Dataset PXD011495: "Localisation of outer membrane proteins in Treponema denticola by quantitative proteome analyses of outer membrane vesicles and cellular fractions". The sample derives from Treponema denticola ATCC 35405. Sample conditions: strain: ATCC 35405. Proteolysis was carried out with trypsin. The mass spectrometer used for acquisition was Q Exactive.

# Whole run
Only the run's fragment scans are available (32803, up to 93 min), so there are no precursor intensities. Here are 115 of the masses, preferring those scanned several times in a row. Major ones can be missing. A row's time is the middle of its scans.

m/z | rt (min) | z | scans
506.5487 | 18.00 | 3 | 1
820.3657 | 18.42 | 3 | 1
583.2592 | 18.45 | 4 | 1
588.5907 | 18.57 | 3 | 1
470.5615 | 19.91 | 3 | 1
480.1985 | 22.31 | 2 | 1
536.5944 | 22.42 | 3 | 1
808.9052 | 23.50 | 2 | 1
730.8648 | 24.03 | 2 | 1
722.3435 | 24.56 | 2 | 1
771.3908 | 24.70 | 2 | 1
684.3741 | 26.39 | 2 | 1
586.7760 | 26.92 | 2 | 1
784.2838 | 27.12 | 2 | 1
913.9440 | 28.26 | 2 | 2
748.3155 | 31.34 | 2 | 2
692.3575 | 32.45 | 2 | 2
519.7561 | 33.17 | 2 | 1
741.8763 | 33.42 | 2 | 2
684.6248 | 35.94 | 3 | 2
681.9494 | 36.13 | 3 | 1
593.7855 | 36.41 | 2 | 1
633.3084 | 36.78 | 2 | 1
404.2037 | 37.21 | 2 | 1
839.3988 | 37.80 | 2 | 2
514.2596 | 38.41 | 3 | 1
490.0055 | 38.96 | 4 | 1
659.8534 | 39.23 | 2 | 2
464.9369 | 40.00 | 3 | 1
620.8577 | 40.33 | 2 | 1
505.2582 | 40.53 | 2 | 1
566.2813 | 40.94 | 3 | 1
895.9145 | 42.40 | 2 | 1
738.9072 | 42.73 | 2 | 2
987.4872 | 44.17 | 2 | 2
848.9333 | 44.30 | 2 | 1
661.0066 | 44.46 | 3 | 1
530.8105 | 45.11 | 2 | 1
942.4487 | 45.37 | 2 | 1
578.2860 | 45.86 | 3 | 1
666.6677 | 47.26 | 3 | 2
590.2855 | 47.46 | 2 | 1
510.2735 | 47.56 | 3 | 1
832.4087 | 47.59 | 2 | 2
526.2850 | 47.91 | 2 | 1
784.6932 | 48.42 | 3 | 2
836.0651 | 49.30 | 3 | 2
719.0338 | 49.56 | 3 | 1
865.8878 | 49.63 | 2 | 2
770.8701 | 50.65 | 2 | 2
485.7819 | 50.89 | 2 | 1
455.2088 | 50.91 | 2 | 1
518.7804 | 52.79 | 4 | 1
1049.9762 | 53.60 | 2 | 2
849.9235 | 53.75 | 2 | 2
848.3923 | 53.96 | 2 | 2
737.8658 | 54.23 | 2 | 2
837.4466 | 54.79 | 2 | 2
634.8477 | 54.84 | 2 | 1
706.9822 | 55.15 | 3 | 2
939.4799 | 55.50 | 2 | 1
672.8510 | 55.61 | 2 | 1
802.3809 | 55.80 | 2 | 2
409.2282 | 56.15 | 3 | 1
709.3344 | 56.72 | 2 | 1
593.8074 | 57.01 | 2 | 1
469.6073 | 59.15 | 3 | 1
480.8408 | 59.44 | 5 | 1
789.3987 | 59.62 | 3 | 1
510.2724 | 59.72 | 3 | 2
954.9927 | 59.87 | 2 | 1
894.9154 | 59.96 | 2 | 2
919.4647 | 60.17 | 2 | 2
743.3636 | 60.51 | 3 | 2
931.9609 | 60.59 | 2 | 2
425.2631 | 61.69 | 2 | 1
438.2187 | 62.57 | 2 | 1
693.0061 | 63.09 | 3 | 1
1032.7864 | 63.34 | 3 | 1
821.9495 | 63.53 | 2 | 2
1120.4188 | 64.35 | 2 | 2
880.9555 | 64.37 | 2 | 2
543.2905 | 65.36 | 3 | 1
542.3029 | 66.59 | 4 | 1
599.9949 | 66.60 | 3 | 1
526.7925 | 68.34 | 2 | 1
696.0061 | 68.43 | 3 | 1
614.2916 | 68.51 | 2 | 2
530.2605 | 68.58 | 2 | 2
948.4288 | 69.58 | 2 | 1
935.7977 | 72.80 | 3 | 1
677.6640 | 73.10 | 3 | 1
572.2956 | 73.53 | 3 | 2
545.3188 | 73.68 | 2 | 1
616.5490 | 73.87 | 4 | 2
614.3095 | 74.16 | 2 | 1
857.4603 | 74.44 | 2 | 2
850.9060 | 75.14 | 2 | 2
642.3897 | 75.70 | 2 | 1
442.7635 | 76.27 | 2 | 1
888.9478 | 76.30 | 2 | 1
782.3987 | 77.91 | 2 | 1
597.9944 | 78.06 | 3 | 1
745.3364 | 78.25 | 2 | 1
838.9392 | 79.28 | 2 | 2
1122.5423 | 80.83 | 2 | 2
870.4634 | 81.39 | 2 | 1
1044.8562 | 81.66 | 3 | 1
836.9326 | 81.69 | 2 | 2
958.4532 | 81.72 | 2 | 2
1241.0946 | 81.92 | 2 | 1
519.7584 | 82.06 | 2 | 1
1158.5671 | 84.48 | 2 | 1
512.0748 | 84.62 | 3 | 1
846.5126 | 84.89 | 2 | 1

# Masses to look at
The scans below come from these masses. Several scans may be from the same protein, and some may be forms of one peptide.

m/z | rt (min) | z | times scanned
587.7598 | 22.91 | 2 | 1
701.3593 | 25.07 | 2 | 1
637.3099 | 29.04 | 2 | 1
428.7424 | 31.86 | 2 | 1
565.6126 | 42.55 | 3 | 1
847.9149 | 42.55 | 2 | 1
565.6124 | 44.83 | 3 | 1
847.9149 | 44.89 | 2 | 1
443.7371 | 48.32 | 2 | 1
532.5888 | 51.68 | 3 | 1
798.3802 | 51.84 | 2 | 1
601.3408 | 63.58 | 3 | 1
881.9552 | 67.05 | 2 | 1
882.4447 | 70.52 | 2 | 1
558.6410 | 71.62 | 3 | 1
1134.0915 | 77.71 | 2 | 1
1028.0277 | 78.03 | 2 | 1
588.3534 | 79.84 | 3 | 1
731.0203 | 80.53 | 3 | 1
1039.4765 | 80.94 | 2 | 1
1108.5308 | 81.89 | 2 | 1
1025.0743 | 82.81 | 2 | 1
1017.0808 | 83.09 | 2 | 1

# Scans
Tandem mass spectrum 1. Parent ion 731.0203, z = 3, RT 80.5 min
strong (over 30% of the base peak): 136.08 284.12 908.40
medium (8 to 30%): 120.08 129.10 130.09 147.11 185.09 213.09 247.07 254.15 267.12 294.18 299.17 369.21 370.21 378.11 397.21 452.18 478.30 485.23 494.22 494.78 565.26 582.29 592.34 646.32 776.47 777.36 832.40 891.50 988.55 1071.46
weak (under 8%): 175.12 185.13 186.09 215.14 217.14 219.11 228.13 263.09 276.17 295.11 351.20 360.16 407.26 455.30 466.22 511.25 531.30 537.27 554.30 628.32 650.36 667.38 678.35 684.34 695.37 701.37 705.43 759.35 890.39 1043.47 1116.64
Peak identities: 120.08 is imm. F, 129.10 is y1-H2O, 130.09 is y1-NH3, 136.08 is imm. Y, 147.11 is y1, 185.09 is int(PD-CO), 185.13 is int(AL), 186.09 is int(NA), 213.09 is int(PD), 215.14 is int(TL), 228.13 is int(LN), 247.07 is int(MD), 263.09 is int(MM), 267.12 is int(MY-CO), 276.17 is y2-H2O, 284.12 is int(PDA), 294.18 is y2, 295.11 is int(MY), 299.17 is int(ALN), 360.16 is int(LMD), 370.21 is int(ALNA), 378.11 is int(MDM), 397.21 is int(PDAL), 407.26 is y3, 478.30 is y4, 494.78 is y9 2+, 511.25 is int(PDALN), 531.30 is b5, 582.29 is int(PDALNA), 592.34 is y5, 628.32 is b6-H2O, 646.32 is b6, 705.43 is y6, 759.35 is b7-H2O, 776.47 is y7, 777.36 is b7, 890.39 is b8-H2O, 908.40 is b8, 988.55 is y9, 1043.47 is a9, 1071.46 is b9
Peptide candidates:
1. KGTLMDMMYMPDALNAIFK at M+1: 99%
From: NAD-dependent epimerase/dehydratase domain-containing protein (TDE_2401, Q73JL7)

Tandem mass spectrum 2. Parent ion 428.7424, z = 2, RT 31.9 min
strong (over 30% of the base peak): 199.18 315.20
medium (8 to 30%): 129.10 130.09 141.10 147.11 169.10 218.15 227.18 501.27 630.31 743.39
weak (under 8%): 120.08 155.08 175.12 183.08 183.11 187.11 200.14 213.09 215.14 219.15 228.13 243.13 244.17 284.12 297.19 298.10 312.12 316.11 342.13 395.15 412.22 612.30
Peak identities: 129.10 is y1-H2O, 130.09 is y1-NH3, 141.10 is int(PA-CO), 147.11 is y1, 169.10 is int(PA), 199.18 is a2, 200.14 is y2-H2O, 213.09 is int(DP), 215.14 is int(LE-CO), 218.15 is y2, 227.18 is b2, 243.13 is int(LE), 284.12 is int(ADP), 297.19 is y3-H2O, 298.10 is int(EAD-H2O), 315.20 is y3, 316.11 is int(EAD), 412.22 is y4-H2O, 501.27 is y5, 612.30 is y6-H2O, 630.31 is y6, 743.39 is y7
Peptide candidates:
1. LLEADPAK: 99%
From: NAD-dependent epimerase/dehydratase domain-containing protein (TDE_2401, Q73JL7)

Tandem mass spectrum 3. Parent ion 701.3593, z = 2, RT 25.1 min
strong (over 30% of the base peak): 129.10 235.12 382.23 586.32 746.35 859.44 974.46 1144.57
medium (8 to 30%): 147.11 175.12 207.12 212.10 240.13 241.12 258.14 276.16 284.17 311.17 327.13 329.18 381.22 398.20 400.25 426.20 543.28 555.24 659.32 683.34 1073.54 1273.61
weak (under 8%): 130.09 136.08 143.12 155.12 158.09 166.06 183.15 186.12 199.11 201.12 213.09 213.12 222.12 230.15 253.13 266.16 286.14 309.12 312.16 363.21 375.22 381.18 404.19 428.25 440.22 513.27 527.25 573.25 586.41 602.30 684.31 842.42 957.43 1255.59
Peak identities: 158.09 is y1-NH3, 175.12 is y1, 201.12 is int(LS), 230.15 is a2, 240.13 is b2-H2O, 241.12 is b2-NH3, 258.14 is b2, 286.14 is int(AVD), 311.17 is b3-H2O, 312.16 is b3-NH3, 329.18 is b3, 400.25 is a4, 428.25 is b4, 543.28 is b5, 602.30 is y5, 659.32 is y6, 746.35 is y7, 842.42 is y8-NH3, 859.44 is y8, 957.43 is y9-NH3, 974.46 is y9, 1073.54 is y10, 1144.57 is y11, 1255.59 is y12-H2O, 1273.61 is y12
Peptide candidates:
1. KEAVDLSGGQNQR: 99%
From: ABC transporter, ATP-binding protein, HlyB family (TDE_0029, Q73RQ6)

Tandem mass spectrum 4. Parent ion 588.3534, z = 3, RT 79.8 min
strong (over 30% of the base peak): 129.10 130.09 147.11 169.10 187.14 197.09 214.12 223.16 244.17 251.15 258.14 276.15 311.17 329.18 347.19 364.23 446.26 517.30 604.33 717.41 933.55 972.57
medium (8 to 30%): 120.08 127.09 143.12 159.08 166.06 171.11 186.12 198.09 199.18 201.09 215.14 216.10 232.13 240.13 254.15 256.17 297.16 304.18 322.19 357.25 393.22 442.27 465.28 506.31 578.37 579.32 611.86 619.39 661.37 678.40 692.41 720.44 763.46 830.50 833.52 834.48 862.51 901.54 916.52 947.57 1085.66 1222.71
Peak identities: 129.10 is y1-H2O, 130.09 is y1-NH3, 143.12 is int(AV-CO), 147.11 is y1, 159.08 is int(SA), 171.11 is int(AV), 186.12 is a2, 187.14 is int(TI-CO), 197.09 is b2-NH3, 198.09 is int(NT-H2O), 201.09 is int(AE), 214.12 is b2, 215.14 is int(TI), 216.10 is int(NT), 223.16 is int(IH-CO), 251.15 is int(IH), 256.17 is int(LAA), 258.14 is y2-H2O, 276.15 is y2, 297.16 is b3-H2O, 322.19 is int(HLA), 329.18 is y3-H2O, 347.19 is y3, 364.23 is int(IIH), 393.22 is int(HLAA), 442.27 is y9-H2O 2+, 446.26 is y4, 465.28 is int(TIIH), 517.30 is y5, 604.33 is y6, 611.86 is y12 2+, 661.37 is b6-NH3, 678.40 is b6, 717.41 is y7, 830.50 is y8, 862.51 is b8, 901.54 is y9, 916.52 is b9-NH3, 933.55 is b9, 972.57 is y10, 1085.66 is y11, 1222.71 is y12
Peptide candidates:
1. VNTIIHLAALLSAVAEK: 99%
From: NAD-dependent epimerase/dehydratase domain-containing protein (TDE_2401, Q73JL7)

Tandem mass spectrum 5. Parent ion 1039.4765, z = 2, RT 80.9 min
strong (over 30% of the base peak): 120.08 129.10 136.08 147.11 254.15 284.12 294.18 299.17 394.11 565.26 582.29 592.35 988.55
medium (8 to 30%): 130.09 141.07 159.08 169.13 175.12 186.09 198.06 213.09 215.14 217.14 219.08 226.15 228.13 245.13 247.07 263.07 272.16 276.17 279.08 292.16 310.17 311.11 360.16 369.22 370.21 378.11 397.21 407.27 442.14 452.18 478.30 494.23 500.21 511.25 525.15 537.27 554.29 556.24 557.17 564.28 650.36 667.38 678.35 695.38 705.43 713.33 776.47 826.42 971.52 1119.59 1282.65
Peak identities: 120.08 is imm. F, 129.10 is y1-H2O, 130.09 is y1-NH3, 136.08 is imm. Y, 141.07 is b2-H2O, 147.11 is y1, 159.08 is b2, 186.09 is int(NA), 213.09 is int(PD), 215.14 is int(TL), 217.14 is int(LM-CO), 219.08 is int(MD-CO), 228.13 is int(LN), 245.13 is int(LM), 247.07 is int(MD), 254.15 is b3-H2O, 272.16 is b3, 276.17 is y2-H2O, 279.08 is int(MM(ox)), 284.12 is int(PDA), 294.18 is y2, 299.17 is int(ALN), 311.11 is int(M(ox)Y), 360.16 is int(LMD), 370.21 is int(ALNA), 394.11 is int(DMM(ox)), 397.21 is int(PDAL), 407.27 is y3, 442.14 is int(MM(ox)Y), 478.30 is y4, 500.21 is b5-H2O, 511.25 is int(PDALN), 525.15 is int(MDMM(ox)), 557.17 is int(DMM(ox)Y), 582.29 is int(PDALNA), 592.35 is y5, 705.43 is y6, 776.47 is y7, 971.52 is y9-NH3, 988.55 is y9, 1119.59 is y10, 1282.65 is y11
Peptide candidates:
1. GTLMDMM(ox)YMPDALNAIFK: 70%
2. GTLMDM(ox)MYMPDALNAIFK: 25%
The peaks do not settle the modification site.
From: NAD-dependent epimerase/dehydratase domain-containing protein (TDE_2401, Q73JL7)

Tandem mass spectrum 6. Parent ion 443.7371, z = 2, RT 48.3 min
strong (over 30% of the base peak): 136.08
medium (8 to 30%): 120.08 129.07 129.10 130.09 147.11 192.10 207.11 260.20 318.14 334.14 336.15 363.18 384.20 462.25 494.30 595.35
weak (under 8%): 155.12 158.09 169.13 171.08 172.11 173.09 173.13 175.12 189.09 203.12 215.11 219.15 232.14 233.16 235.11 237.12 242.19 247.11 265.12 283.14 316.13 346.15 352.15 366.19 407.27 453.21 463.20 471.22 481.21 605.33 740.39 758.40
Peak identities: 120.08 is imm. F, 129.07 is b2, 129.10 is y1-H2O, 130.09 is y1-NH3, 136.08 is imm. Y, 147.11 is y1, 171.08 is int(TS-H2O), 189.09 is int(TS), 207.11 is int(AY-CO), 235.11 is int(AY), 237.12 is int(YT-CO), 242.19 is y2-H2O, 247.11 is int(YT-H2O), 260.20 is y2, 265.12 is int(YT), 318.14 is int(AYT-H2O), 336.15 is int(AYT), 407.27 is y3, 494.30 is y4, 595.35 is y5, 758.40 is y6
Peptide candidates:
1. GAYTSFIK: 99%
From: NAD-dependent epimerase/dehydratase domain-containing protein (TDE_2401, Q73JL7)

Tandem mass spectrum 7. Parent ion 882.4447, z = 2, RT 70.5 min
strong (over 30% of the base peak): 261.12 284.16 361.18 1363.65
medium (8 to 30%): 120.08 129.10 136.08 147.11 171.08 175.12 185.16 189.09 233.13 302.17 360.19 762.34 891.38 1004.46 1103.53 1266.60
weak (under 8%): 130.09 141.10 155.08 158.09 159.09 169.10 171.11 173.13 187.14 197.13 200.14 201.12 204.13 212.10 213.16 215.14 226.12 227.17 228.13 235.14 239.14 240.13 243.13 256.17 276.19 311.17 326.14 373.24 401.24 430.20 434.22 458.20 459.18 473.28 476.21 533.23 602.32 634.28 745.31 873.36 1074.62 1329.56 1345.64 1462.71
Peak identities: 136.08 is imm. Y, 158.09 is y1-NH3, 171.08 is b2-H2O, 175.12 is y1, 185.16 is int(LV-CO), 187.14 is int(TL-CO), 189.09 is b2, 197.13 is int(VP), 213.16 is int(LV), 215.14 is int(TL), 233.13 is int(PY-CO), 243.13 is int(IE), 261.12 is int(PY), 284.16 is b3-H2O, 302.17 is b3, 360.19 is int(VPY), 361.18 is y3, 373.24 is a4, 401.24 is b4, 458.20 is y4-H2O, 459.18 is y4-NH3, 473.28 is int(LVPY), 476.21 is y4, 533.23 is y5, 602.32 is int(PYVIE), 634.28 is y6, 745.31 is y7-NH3, 762.34 is y7, 873.36 is y8-H2O, 891.38 is y8, 1004.46 is y9, 1103.53 is y10, 1266.60 is y11, 1345.64 is y12-H2O, 1363.65 is y12, 1462.71 is y13
Peptide candidates:
1. STLVPYVIEQTGN(deam)GER: 99%
From: ATP-dependent Clp protease proteolytic subunit 1 (clpP1, Q73M38)

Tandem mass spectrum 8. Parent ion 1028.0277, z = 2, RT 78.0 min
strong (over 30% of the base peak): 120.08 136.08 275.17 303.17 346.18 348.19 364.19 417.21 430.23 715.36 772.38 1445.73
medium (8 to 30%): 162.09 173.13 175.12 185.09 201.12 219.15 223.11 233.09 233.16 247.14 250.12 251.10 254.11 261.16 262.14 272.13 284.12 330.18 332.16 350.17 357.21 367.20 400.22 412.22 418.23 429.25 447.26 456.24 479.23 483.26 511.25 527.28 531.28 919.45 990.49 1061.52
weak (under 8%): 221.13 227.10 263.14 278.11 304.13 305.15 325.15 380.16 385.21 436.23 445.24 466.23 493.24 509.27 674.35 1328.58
Peak identities: 120.08 is imm. F, 136.08 is imm. Y, 173.13 is int(SL-CO), 185.09 is int(PS), 201.12 is int(SL), 219.15 is int(FV-CO), 223.11 is a2, 233.09 is b2-H2O, 233.16 is int(LF-CO), 247.14 is int(FV), 251.10 is b2, 254.11 is int(PSS-H2O), 261.16 is int(LF), 262.14 is y2, 272.13 is int(PSS), 284.12 is int(PAD), 330.18 is int(SLF-H2O), 346.18 is b3-H2O, 348.19 is int(SLF), 364.19 is b3, 385.21 is int(PSSI), 412.22 is y4-H2O, 430.23 is y4, 447.26 is int(SLFV), 456.24 is int(PSSIA), 483.26 is a4, 493.24 is b4-H2O, 511.25 is b4, 527.28 is int(PSSIAA), 531.28 is y5, 715.36 is y7, 772.38 is y8, 919.45 is y9, 990.49 is y10, 1061.52 is y11, 1445.73 is y15
Peptide candidates:
1. YSLFVPSSIAAFGPSTPADK: 99%
From: NAD-dependent epimerase/dehydratase domain-containing protein (TDE_2401, Q73JL7)

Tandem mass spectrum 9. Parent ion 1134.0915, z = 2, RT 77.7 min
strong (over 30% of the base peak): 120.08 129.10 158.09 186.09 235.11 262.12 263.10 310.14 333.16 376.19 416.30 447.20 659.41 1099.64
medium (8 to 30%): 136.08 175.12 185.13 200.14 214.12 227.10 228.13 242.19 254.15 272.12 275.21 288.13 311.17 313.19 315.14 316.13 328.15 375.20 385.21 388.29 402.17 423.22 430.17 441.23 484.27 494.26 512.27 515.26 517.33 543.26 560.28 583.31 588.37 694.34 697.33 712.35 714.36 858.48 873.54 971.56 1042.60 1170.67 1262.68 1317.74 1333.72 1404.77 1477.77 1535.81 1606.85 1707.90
Peak identities: 120.08 is imm. F, 129.10 is y1-H2O, 158.09 is a2, 185.13 is int(IA), 186.09 is b2, 200.14 is int(NI-CO), 227.10 is int(PE), 228.13 is int(NI), 235.11 is int(SF), 242.19 is int(IK), 262.12 is int(FN), 272.12 is int(AAE), 275.21 is y2, 310.14 is int(PET-H2O), 315.14 is b3-H2O, 316.13 is b3-NH3, 328.15 is int(PET), 333.16 is b3, 375.20 is int(FNI), 385.21 is int(IAAE), 388.29 is y3, 430.17 is b4-NH3, 441.23 is int(PETI), 447.20 is b4, 512.27 is int(PETIA), 517.33 is y4, 543.26 is b5-NH3, 560.28 is b5, 583.31 is int(PETIAA), 588.37 is y5, 659.41 is y6, 714.36 is b7-H2O, 873.54 is y8, 1099.64 is y10, 1170.67 is y11, 1317.74 is y12, 1404.77 is y13, 1535.81 is y14, 1606.85 is y15, 1707.90 is y16
Peptide candidates:
1. NAFNITAMSFAPETIAAEIKK: 99%
From: NAD-dependent epimerase/dehydratase domain-containing protein (TDE_2401, Q73JL7)

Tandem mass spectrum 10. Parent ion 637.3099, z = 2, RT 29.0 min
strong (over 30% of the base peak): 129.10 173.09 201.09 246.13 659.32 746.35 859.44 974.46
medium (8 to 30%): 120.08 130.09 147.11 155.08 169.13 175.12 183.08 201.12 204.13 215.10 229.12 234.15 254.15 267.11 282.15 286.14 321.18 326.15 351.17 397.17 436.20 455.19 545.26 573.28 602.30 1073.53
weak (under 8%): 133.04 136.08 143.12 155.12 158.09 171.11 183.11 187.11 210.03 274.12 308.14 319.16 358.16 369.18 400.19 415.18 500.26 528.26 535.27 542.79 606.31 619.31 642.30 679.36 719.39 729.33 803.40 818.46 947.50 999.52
Relative to scan 3, the neutral mass is about 128.10 Da lighter. The peaks in common include that scan's y1, y5, y6, y7, y8, y9 and y10. Shifted by that mass: scan 3's b3 to 201.09 (b2 here), b5 to 415.18 (b4 here).
Peak identities: 143.12 is int(AV-CO), 158.09 is y1-NH3, 171.11 is int(AV), 173.09 is a2, 175.12 is y1, 183.08 is b2-H2O, 183.11 is int(LS-H2O), 187.11 is int(VD-CO), 201.09 is b2, 201.12 is int(LS), 215.10 is int(VD), 229.12 is int(DL), 282.15 is b3-H2O, 286.14 is int(AVD), 397.17 is b4-H2O, 400.19 is y3-NH3, 415.18 is b4, 528.26 is b5, 602.30 is y5, 642.30 is y6-NH3, 659.32 is y6, 746.35 is y7, 859.44 is y8, 974.46 is y9, 1073.53 is y10
Peptide candidates:
1. EAVDLSGGQNQR: 99%
From: ABC transporter, ATP-binding protein, HlyB family (TDE_0029, Q73RQ6)
Looks chimeric with: TSHEVLAVDSSK (2+), giving 147.11 is y1, 234.15 is y2, 321.18 is y3, 326.15 is b3, 436.20 is y4, 455.19 is b4, 535.27 is y5, 606.31 is y6, 719.39 is y7, 818.46 is y8, 947.50 is y9

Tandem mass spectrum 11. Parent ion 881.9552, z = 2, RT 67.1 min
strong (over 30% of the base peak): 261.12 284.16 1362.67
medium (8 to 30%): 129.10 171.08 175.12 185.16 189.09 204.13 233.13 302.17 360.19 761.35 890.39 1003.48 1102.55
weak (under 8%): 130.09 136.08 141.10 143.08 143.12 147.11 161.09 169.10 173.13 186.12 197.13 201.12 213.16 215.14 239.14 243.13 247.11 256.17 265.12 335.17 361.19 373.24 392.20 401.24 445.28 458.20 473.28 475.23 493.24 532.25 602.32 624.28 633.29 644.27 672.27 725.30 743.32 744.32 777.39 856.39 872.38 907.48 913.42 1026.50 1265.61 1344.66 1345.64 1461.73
Against scan 7, this peptide measures about 0.98 Da lighter. Shared peaks include scan 7's b2, b3, b4 and y1. Shifted by that mass: that scan's y4 to 475.23, y5 to 532.25, y6 to 633.29, y7 to 761.35, y8 to 890.39.
Peak identities: 136.08 is imm. Y, 161.09 is a2, 171.08 is b2-H2O, 175.12 is y1, 185.16 is int(LV-CO), 189.09 is b2, 197.13 is int(VP), 213.16 is int(LV), 215.14 is int(TL), 233.13 is int(PY-CO), 243.13 is int(IE), 261.12 is int(PY), 284.16 is b3-H2O, 302.17 is b3, 360.19 is int(VPY), 373.24 is a4, 401.24 is b4, 458.20 is y4-NH3, 473.28 is int(LVPY), 475.23 is y4, 532.25 is y5, 602.32 is int(PYVIE), 633.29 is y6, 744.32 is y7-NH3, 761.35 is y7, 872.38 is y8-H2O, 890.39 is y8, 1003.48 is y9, 1102.55 is y10, 1265.61 is y11, 1344.66 is y12-H2O, 1345.64 is y12-NH3, 1362.67 is y12, 1461.73 is y13
Peptide candidates:
1. STLVPYVIEQTGNGER: 99%
From: ATP-dependent Clp protease proteolytic subunit 1 (clpP1, Q73M38)

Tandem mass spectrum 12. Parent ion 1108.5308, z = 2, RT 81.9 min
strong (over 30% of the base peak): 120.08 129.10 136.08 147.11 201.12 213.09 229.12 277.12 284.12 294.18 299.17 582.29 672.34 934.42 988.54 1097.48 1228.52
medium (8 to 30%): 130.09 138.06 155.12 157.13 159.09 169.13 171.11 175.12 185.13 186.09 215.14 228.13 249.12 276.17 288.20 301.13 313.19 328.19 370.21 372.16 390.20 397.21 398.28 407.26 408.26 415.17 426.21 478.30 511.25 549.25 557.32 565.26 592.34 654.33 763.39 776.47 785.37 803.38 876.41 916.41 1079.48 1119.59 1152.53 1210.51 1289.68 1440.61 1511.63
Peak identities: 120.08 is imm. F, 129.10 is y1-H2O, 130.09 is y1-NH3, 136.08 is imm. Y, 147.11 is y1, 155.12 is b1, 157.13 is int(AL-CO), 185.13 is int(AL), 186.09 is int(NA), 213.09 is int(PD), 215.14 is int(TL), 228.13 is int(LN), 276.17 is y2-H2O, 284.12 is int(PDA), 294.18 is y2, 299.17 is int(ALN), 313.19 is b3, 370.21 is int(ALNA), 397.21 is int(PDAL), 407.26 is y3, 408.26 is b4-H2O, 415.17 is int(MPDA), 478.30 is y4, 511.25 is int(PDALN), 549.25 is b9 2+, 557.32 is b5, 582.29 is int(PDALNA), 592.34 is y5, 654.33 is b6-H2O, 672.34 is b6, 776.47 is y7, 785.37 is b7-H2O, 803.38 is b7, 916.41 is b8-H2O, 934.42 is b8, 988.54 is y9, 1079.48 is b9-H2O, 1097.48 is b9, 1119.59 is y10, 1210.51 is b10-H2O, 1228.52 is b10, 1440.61 is b12, 1511.63 is b13
Peptide candidates:
1. (+26)-KGTLMDMMYMPDALNAIFK: 30%
From: NAD-dependent epimerase/dehydratase domain-containing protein (TDE_2401, Q73JL7), if the peptide is right

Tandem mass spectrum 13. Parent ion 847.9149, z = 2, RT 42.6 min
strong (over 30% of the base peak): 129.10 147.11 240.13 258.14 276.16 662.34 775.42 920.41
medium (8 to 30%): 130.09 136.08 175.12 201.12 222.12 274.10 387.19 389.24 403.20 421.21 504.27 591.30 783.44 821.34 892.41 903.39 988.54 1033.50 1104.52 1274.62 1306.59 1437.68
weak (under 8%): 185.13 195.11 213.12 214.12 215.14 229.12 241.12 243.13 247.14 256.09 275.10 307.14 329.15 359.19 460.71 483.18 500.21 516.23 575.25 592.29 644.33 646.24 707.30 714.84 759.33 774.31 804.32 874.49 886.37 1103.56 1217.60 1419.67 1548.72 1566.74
Peak identities: 129.10 is y1-H2O, 130.09 is y1-NH3, 136.08 is imm. Y, 147.11 is y1, 185.13 is int(IA), 201.12 is int(DI-CO), 214.12 is int(NV), 215.14 is int(IE-CO), 229.12 is int(DI), 240.13 is b2-H2O, 241.12 is b2-NH3, 243.13 is int(IE), 256.09 is int(ASD-H2O), 258.14 is b2, 274.10 is int(ASD), 276.16 is y2, 329.15 is int(DNV), 387.19 is int(IASD), 389.24 is y3, 403.20 is b3-H2O, 421.21 is b3, 460.71 is b8 2+, 504.27 is y4, 575.25 is b5-NH3, 591.30 is y5, 644.33 is y6-H2O, 662.34 is y6, 707.30 is b6, 775.42 is y7, 804.32 is b7-NH3, 821.34 is b7, 874.49 is y8, 903.39 is b8-NH3, 920.41 is b8, 988.54 is y9, 1033.50 is b9, 1103.56 is y10, 1104.52 is b10, 1217.60 is y11, 1274.62 is y12, 1306.59 is b12, 1419.67 is b13, 1437.68 is y13, 1548.72 is b14, 1566.74 is y14
Peptide candidates:
1. KEYGNDNVIASDIEK: 99%
From: NAD-dependent epimerase/dehydratase domain-containing protein (TDE_2401, Q73JL7)

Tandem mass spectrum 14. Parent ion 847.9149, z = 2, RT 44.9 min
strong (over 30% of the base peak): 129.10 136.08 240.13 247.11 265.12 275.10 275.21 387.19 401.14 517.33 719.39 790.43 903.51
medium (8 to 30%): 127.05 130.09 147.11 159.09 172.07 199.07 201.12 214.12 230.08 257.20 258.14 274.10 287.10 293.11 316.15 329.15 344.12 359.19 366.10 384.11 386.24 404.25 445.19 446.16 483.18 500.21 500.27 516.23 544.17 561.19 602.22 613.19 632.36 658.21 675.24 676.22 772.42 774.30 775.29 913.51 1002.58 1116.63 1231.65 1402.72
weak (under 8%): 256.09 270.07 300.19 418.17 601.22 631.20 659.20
Peak identities: 129.10 is y1-H2O, 130.09 is y1-NH3, 136.08 is imm. Y, 147.11 is y1, 172.07 is int(GN), 214.12 is int(NV), 230.08 is int(ND), 240.13 is int(EK-H2O), 256.09 is int(ASD-H2O), 257.20 is y2-H2O, 258.14 is int(EK), 265.12 is a2, 274.10 is int(ASD), 275.10 is b2-H2O, 275.21 is y2, 287.10 is int(GND), 293.11 is b2, 316.15 is int(SDI), 329.15 is int(DNV), 344.12 is int(NDN), 386.24 is y3-H2O, 387.19 is int(IASD), 401.14 is int(GNDN), 404.25 is y3, 445.19 is int(SDIE), 446.16 is b4-H2O, 517.33 is y4, 561.19 is b5-H2O, 632.36 is y5, 675.24 is b6-H2O, 676.22 is b6-NH3, 719.39 is y6, 772.42 is y7-H2O, 774.30 is b7-H2O, 775.29 is b7-NH3, 790.43 is y7, 903.51 is y8, 1002.58 is y9, 1116.63 is y10, 1231.65 is y11, 1402.72 is y13
Peptide candidates:
1. EYGNDNVIASDIEKK: 99%
From: NAD-dependent epimerase/dehydratase domain-containing protein (TDE_2401, Q73JL7)

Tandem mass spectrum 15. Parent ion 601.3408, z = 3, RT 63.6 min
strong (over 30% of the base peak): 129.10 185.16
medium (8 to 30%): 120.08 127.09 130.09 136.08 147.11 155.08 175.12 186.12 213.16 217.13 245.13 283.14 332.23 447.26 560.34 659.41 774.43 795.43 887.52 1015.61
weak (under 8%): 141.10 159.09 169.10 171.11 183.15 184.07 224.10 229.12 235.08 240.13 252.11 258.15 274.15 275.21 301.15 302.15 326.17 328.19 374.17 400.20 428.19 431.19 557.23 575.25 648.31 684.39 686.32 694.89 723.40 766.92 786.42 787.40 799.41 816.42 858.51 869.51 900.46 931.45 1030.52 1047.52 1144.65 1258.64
Peak identities: 120.08 is imm. F, 129.10 is y1-H2O, 130.09 is y1-NH3, 147.11 is y1, 171.11 is int(IG), 185.16 is a2, 186.12 is int(GK), 213.16 is b2, 217.13 is int(PF-CO), 229.12 is int(LD), 240.13 is int(EK-H2O), 245.13 is int(PF), 258.15 is int(EK), 275.21 is y2, 301.15 is int(DGK), 328.19 is int(LDV), 332.23 is y3, 374.17 is int(PFE), 431.19 is int(GPFE), 447.26 is y4, 560.34 is y5, 659.41 is y6, 694.89 is y12 2+, 723.40 is y13 2+, 766.92 is y14 2+, 774.43 is y7, 786.42 is y15-H2O 2+, 787.40 is b8, 795.43 is y15 2+, 869.51 is y8-H2O, 887.52 is y8, 1015.61 is y9, 1144.65 is y10
Peptide candidates:
1. VIGSGPFEKLDVLDGKK: 99%
From: NAD-dependent epimerase/dehydratase domain-containing protein (TDE_2401, Q73JL7)
Looks chimeric with: GPFTLYNYAR (2+), giving 155.08 is b2, 175.12 is y1, 302.15 is b3, 686.32 is y5, 799.41 is y6, 900.46 is y7, 1047.52 is y8

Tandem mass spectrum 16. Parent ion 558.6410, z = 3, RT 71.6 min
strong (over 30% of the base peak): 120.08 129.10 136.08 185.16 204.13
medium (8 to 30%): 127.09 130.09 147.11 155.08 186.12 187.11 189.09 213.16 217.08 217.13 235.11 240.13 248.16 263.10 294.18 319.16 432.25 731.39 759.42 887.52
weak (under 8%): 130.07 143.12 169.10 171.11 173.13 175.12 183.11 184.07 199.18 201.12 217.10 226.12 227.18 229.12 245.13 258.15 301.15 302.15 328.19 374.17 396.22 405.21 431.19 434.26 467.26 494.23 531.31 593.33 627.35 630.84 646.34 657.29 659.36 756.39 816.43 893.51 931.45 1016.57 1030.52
Relative to scan 15, this peptide measures about 128.10 Da lighter. The peaks in common include that scan's b2 and y1. Moved by the same mass: scan 15's y3 to 204.13 (y2 here), y4 to 319.16 (y3 here), y5 to 432.25 (y4 here), y6 to 531.31 (y5 here), y7 to 646.34 (y6 here).
Peak identities: 120.08 is imm. F, 127.09 is int(GP-CO), 129.10 is y1-H2O, 130.09 is y1-NH3, 143.12 is int(IG-CO), 147.11 is y1, 155.08 is int(GP), 171.11 is int(IG), 185.16 is a2, 186.12 is y2-H2O, 187.11 is y2-NH3, 201.12 is int(LD-CO), 204.13 is y2, 213.16 is b2, 217.13 is int(PF-CO), 229.12 is int(LD), 240.13 is int(EK-H2O), 245.13 is int(PF), 258.15 is int(EK), 301.15 is y3-H2O, 302.15 is int(GPF), 319.16 is y3, 328.19 is int(LDV), 374.17 is int(PFE), 396.22 is b5-H2O, 405.21 is int(FEK), 431.19 is int(GPFE), 432.25 is y4, 531.31 is y5, 630.84 is y11 2+, 646.34 is y6, 659.36 is y12 2+, 731.39 is y14 2+, 759.42 is y7, 887.52 is y8, 1016.57 is y9
Peptide candidates:
1. VIGSGPFEKLDVLDGK: 99%
From: NAD-dependent epimerase/dehydratase domain-containing protein (TDE_2401, Q73JL7)

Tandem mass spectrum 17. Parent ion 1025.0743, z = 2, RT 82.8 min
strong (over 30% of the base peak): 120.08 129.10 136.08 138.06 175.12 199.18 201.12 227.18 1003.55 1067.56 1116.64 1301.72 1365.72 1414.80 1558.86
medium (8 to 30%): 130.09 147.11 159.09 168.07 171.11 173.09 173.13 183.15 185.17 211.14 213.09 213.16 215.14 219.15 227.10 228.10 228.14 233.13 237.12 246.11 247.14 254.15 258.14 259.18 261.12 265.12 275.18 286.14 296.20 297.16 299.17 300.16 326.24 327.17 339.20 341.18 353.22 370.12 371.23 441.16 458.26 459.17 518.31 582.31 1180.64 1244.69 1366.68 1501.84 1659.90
Peak identities: 120.08 is imm. F, 175.12 is y1, 199.18 is a2, 227.18 is b2, 228.10 is int(TGS-H2O), 246.11 is int(TGS), 258.14 is int(VTG), 299.17 is int(LGQ), 326.24 is b3, 371.23 is int(LVTG), 518.31 is y4-CH4SO, 582.31 is y4, 1003.55 is y9-CH4SO, 1067.56 is y9, 1116.64 is y10-CH4SO, 1180.64 is y10, 1244.69 is y11-CH4SO, 1301.72 is y12-CH4SO, 1365.72 is y12, 1414.80 is y13-CH4SO, 1501.84 is y14-CH4SO, 1558.86 is y15-CH4SO, 1659.90 is y16-CH4SO
Peptide candidates:
1. ILVTGSLGQIGSELVM(ox)FLR: 90%
From: NAD-dependent epimerase/dehydratase domain-containing protein (TDE_2401, Q73JL7)

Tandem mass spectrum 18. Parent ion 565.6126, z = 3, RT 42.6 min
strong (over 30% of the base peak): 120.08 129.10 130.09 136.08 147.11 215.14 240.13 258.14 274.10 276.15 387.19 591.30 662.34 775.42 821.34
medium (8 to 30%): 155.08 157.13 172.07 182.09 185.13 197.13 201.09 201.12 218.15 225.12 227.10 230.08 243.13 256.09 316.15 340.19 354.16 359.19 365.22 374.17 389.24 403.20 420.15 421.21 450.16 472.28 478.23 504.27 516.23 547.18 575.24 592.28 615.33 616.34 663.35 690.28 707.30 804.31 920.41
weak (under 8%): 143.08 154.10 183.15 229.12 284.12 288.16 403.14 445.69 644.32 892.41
Same neutral mass as scan 13, in a different charge state and at about the same time. Recurring here: scan 13's b8, y1, y2, y3, y4, y5, y6 and y7.
Peak identities: 129.10 is y1-H2O, 130.09 is y1-NH3, 136.08 is imm. Y, 147.11 is y1, 157.13 is int(IA-CO), 172.07 is int(GN), 185.13 is int(IA), 201.12 is int(DI-CO), 215.14 is int(IE-CO), 225.12 is int(IE-H2O), 229.12 is int(DI), 230.08 is int(ND), 240.13 is b2-H2O, 243.13 is int(IE), 256.09 is int(ASD-H2O), 258.14 is b2, 274.10 is int(ASD), 276.15 is y2, 316.15 is int(SDI), 387.19 is int(IASD), 389.24 is y3, 403.20 is b3-H2O, 421.21 is b3, 450.16 is int(YGND), 478.23 is b4, 504.27 is y4, 575.24 is b5-NH3, 591.30 is y5, 592.28 is b5, 644.32 is y6-H2O, 662.34 is y6, 690.28 is b6-NH3, 707.30 is b6, 775.42 is y7, 804.31 is b7-NH3, 821.34 is b7, 920.41 is b8
Peptide candidates:
1. KEYGNDNVIASDIEK: 99%
From: NAD-dependent epimerase/dehydratase domain-containing protein (TDE_2401, Q73JL7)

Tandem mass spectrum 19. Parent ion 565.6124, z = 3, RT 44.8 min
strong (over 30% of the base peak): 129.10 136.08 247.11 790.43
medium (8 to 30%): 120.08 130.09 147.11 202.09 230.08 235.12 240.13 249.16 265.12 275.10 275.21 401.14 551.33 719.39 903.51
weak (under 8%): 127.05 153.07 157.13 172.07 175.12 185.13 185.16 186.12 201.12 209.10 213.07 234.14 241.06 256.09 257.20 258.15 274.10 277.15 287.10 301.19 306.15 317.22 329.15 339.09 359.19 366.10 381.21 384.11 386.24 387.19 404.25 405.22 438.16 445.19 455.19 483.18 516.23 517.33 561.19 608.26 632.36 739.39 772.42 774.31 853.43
Same neutral mass as scan 14, at another charge and at about the same time. Shared peaks include that scan's y1, y2, y3, y4, y5, y6, y7 and y8.
Peak identities: 129.10 is y1-H2O, 130.09 is y1-NH3, 136.08 is imm. Y, 147.11 is y1, 157.13 is int(IA-CO), 172.07 is int(GN), 185.13 is int(IA), 230.08 is int(ND), 240.13 is int(EK-H2O), 256.09 is int(ASD-H2O), 257.20 is y2-H2O, 258.15 is int(EK), 265.12 is a2, 274.10 is int(ASD), 275.10 is b2-H2O, 275.21 is y2, 287.10 is int(GND), 329.15 is int(DNV), 386.24 is y3-H2O, 387.19 is int(IASD), 401.14 is int(GNDN), 404.25 is y3, 445.19 is int(SDIE), 517.33 is y4, 561.19 is b5-H2O, 632.36 is y5, 719.39 is y6, 772.42 is y7-H2O, 774.31 is b7-H2O, 790.43 is y7, 903.51 is y8
Peptide candidates:
1. EYGNDNVIASDIEKK: 99%
From: NAD-dependent epimerase/dehydratase domain-containing protein (TDE_2401, Q73JL7)

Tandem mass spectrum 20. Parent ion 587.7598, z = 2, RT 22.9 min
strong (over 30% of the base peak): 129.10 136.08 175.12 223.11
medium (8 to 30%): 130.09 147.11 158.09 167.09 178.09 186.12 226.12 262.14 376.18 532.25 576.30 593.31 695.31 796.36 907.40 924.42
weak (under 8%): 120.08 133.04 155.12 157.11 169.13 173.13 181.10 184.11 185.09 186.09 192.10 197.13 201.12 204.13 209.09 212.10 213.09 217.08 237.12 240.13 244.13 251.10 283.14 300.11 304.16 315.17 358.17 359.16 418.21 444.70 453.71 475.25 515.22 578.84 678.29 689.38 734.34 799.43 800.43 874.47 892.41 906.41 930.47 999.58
Peak identities: 136.08 is imm. Y, 157.11 is y1-H2O, 158.09 is y1-NH3, 175.12 is y1, 223.11 is a2, 251.10 is b2, 304.16 is y2, 418.21 is y3, 453.71 is y7-H2O 2+, 515.22 is y4-NH3, 532.25 is y4, 678.29 is y5-NH3, 695.31 is y5, 796.36 is y6, 906.41 is y7-H2O, 907.40 is y7-NH3, 924.42 is y7
Peptide candidates:
1. SYQTYNNER: 99%
From: ABC transporter, ATP-binding protein, HlyB family (TDE_0029, Q73RQ6)

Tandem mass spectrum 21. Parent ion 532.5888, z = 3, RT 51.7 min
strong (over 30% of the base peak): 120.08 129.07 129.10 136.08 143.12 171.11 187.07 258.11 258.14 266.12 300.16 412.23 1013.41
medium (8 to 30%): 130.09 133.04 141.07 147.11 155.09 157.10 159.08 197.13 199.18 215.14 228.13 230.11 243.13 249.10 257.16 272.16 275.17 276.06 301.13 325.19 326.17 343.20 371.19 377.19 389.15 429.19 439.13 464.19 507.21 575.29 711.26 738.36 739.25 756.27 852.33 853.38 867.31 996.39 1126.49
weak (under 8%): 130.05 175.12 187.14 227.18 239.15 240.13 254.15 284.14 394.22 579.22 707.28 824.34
Peak identities: 129.10 is y1-H2O, 130.09 is y1-NH3, 133.04 is imm. C(cam), 136.08 is imm. Y, 143.12 is a2, 147.11 is y1, 171.11 is b2, 228.13 is b3, 257.16 is y2-H2O, 258.11 is int(AGE), 258.14 is y2-NH3, 275.17 is y2, 300.16 is int(GEL), 371.19 is int(AGEL), 389.15 is int(LC(cam)D), 394.22 is y3-H2O, 412.23 is y3, 429.19 is int(YHQ), 439.13 is int(C(cam)DY), 464.19 is int(YYH), 507.21 is y7 2+, 575.29 is y4, 579.22 is int(DYYH), 738.36 is y5, 853.38 is y6, 996.39 is y7-NH3, 1013.41 is y7, 1126.49 is y8
Peptide candidates:
1. VAGELLC(cam)DYYHQK: 99%
From: NAD-dependent epimerase/dehydratase domain-containing protein (TDE_2401, Q73JL7)

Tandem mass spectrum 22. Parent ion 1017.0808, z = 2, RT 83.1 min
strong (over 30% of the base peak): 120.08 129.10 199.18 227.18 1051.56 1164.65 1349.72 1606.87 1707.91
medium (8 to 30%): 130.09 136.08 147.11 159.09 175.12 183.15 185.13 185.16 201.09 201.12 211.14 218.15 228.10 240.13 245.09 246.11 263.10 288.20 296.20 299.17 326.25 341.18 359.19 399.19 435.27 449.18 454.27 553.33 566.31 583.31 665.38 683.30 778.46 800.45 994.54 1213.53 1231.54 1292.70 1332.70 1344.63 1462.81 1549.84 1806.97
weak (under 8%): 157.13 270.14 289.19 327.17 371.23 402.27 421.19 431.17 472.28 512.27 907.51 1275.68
Against scan 17, the neutral mass is about 15.99 Da lighter. The peaks in common include that scan's b2, b3 and y1. Moved by the same mass: that scan's y4 to 566.31, y9 to 1051.56, y10 to 1164.65, y12 to 1349.72.
Peak identities: 120.08 is imm. F, 175.12 is y1, 199.18 is a2, 201.12 is int(VT), 227.18 is b2, 228.10 is int(TGS-H2O), 246.11 is int(TGS), 288.20 is y2, 299.17 is int(LGQ), 326.25 is b3, 359.19 is int(TGSL), 371.23 is int(LVTG), 435.27 is y3, 553.33 is b6-H2O, 566.31 is y4, 665.38 is y5, 778.46 is y6, 907.51 is y7, 994.54 is y8, 1051.56 is y9, 1164.65 is y10, 1275.68 is y11-NH3, 1292.70 is y11, 1332.70 is y12-NH3, 1349.72 is y12, 1462.81 is y13, 1549.84 is y14, 1606.87 is y15, 1707.91 is y16, 1806.97 is y17
Peptide candidates:
1. ILVTGSLGQIGSELVMFLR: 99%
From: NAD-dependent epimerase/dehydratase domain-containing protein (TDE_2401, Q73JL7)

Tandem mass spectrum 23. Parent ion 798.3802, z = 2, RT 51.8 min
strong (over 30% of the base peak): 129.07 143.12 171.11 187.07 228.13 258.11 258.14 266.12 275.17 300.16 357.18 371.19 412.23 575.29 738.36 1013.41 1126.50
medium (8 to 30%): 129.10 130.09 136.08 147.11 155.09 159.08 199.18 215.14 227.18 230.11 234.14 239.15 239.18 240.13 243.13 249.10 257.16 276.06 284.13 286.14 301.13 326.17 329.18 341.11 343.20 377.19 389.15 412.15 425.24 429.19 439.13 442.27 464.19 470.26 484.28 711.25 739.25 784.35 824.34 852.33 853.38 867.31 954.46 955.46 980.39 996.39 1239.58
Same neutral mass as scan 21, in a different charge state and at about the same time. The peaks in common include that scan's y1, y2, y3, y4, y5, y6, y7 and y8.
Peak identities: 129.07 is int(AG), 129.10 is y1-H2O, 130.09 is y1-NH3, 136.08 is imm. Y, 143.12 is a2, 147.11 is y1, 159.08 is int(GE-CO), 171.11 is b2, 187.07 is int(GE), 199.18 is int(LL-CO), 215.14 is int(EL-CO), 227.18 is int(LL), 228.13 is b3, 243.13 is int(EL), 257.16 is y2-H2O, 258.11 is int(AGE), 258.14 is y2-NH3, 266.12 is int(HQ), 275.17 is y2, 276.06 is int(C(cam)D), 300.16 is int(GEL), 301.13 is int(YH), 329.18 is a4, 357.18 is b4, 371.19 is int(AGEL), 389.15 is int(LC(cam)D), 412.23 is y3, 429.19 is int(YHQ), 439.13 is int(C(cam)DY), 442.27 is a5, 464.19 is int(YYH), 470.26 is b5, 575.29 is y4, 738.36 is y5, 853.38 is y6, 996.39 is y7-NH3, 1013.41 is y7, 1126.50 is y8, 1239.58 is y9
Peptide candidates:
1. VAGELLC(cam)DYYHQK: 99%
From: NAD-dependent epimerase/dehydratase domain-containing protein (TDE_2401, Q73JL7)

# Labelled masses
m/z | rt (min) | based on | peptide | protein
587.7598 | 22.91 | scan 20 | SYQTYNNER | ABC transporter, ATP-binding protein, HlyB family (Q73RQ6)
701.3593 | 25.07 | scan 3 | KEAVDLSGGQNQR | ABC transporter, ATP-binding protein, HlyB family (Q73RQ6)
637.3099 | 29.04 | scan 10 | EAVDLSGGQNQR | ABC transporter, ATP-binding protein, HlyB family (Q73RQ6)
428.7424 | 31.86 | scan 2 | LLEADPAK | NAD-dependent epimerase/dehydratase domain-containing protein (Q73JL7)
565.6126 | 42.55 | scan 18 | KEYGNDNVIASDIEK | NAD-dependent epimerase/dehydratase domain-containing protein (Q73JL7)
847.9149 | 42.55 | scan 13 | KEYGNDNVIASDIEK | NAD-dependent epimerase/dehydratase domain-containing protein (Q73JL7)
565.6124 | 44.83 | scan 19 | EYGNDNVIASDIEKK | NAD-dependent epimerase/dehydratase domain-containing protein (Q73JL7)
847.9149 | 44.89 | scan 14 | EYGNDNVIASDIEKK | NAD-dependent epimerase/dehydratase domain-containing protein (Q73JL7)
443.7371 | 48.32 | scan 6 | GAYTSFIK | NAD-dependent epimerase/dehydratase domain-containing protein (Q73JL7)
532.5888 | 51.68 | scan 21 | VAGELLC(cam)DYYHQK | NAD-dependent epimerase/dehydratase domain-containing protein (Q73JL7)
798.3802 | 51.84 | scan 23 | VAGELLC(cam)DYYHQK | NAD-dependent epimerase/dehydratase domain-containing protein (Q73JL7)
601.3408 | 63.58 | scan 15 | VIGSGPFEKLDVLDGKK | NAD-dependent epimerase/dehydratase domain-containing protein (Q73JL7)
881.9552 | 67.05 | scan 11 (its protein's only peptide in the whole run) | STLVPYVIEQTGNGER | clpP1 (rests on one peptide)
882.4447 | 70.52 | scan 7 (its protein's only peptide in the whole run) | STLVPYVIEQTGN(deam)GER | clpP1 (rests on one peptide)
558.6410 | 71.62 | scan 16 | VIGSGPFEKLDVLDGK | NAD-dependent epimerase/dehydratase domain-containing protein (Q73JL7)
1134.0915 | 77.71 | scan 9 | NAFNITAMSFAPETIAAEIKK | NAD-dependent epimerase/dehydratase domain-containing protein (Q73JL7)
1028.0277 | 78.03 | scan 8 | YSLFVPSSIAAFGPSTPADK | NAD-dependent epimerase/dehydratase domain-containing protein (Q73JL7)
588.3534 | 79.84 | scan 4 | VNTIIHLAALLSAVAEK | NAD-dependent epimerase/dehydratase domain-containing protein (Q73JL7)
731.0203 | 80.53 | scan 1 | KGTLMDMMYMPDALNAIFK at M+1 | NAD-dependent epimerase/dehydratase domain-containing protein (Q73JL7)
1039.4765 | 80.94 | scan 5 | GTLMDMM(ox)YMPDALNAIFK (site uncertain) | NAD-dependent epimerase/dehydratase domain-containing protein (Q73JL7)
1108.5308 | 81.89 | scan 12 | (+26)-KGTLMDMMYMPDALNAIFK (only a guess) | NAD-dependent epimerase/dehydratase domain-containing protein (Q73JL7), if the peptide is right
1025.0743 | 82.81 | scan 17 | ILVTGSLGQIGSELVM(ox)FLR | NAD-dependent epimerase/dehydratase domain-containing protein (Q73JL7)
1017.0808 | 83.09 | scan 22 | ILVTGSLGQIGSELVMFLR | NAD-dependent epimerase/dehydratase domain-containing protein (Q73JL7)

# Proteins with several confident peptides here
- Scans 1, 2, 4, 5, 6, 8, 9, 13, 14, 15, 16, 17, 18, 19, 21, 22 and 23: 13 peptides of NAD-dependent epimerase/dehydratase domain-containing protein (TDE_2401, Q73JL7). These scans cover residues 6-40, 45-61, 71-87, 112-131, 149-161, 200-234 and 239-259 of its 378 residues. Scan 12 may belong here too.
- Scans 3, 10 and 20: 3 peptides of ABC transporter, ATP-binding protein, HlyB family (TDE_0029, Q73RQ6). These scans cover residues 232-240 and 482-494 of its 592 residues.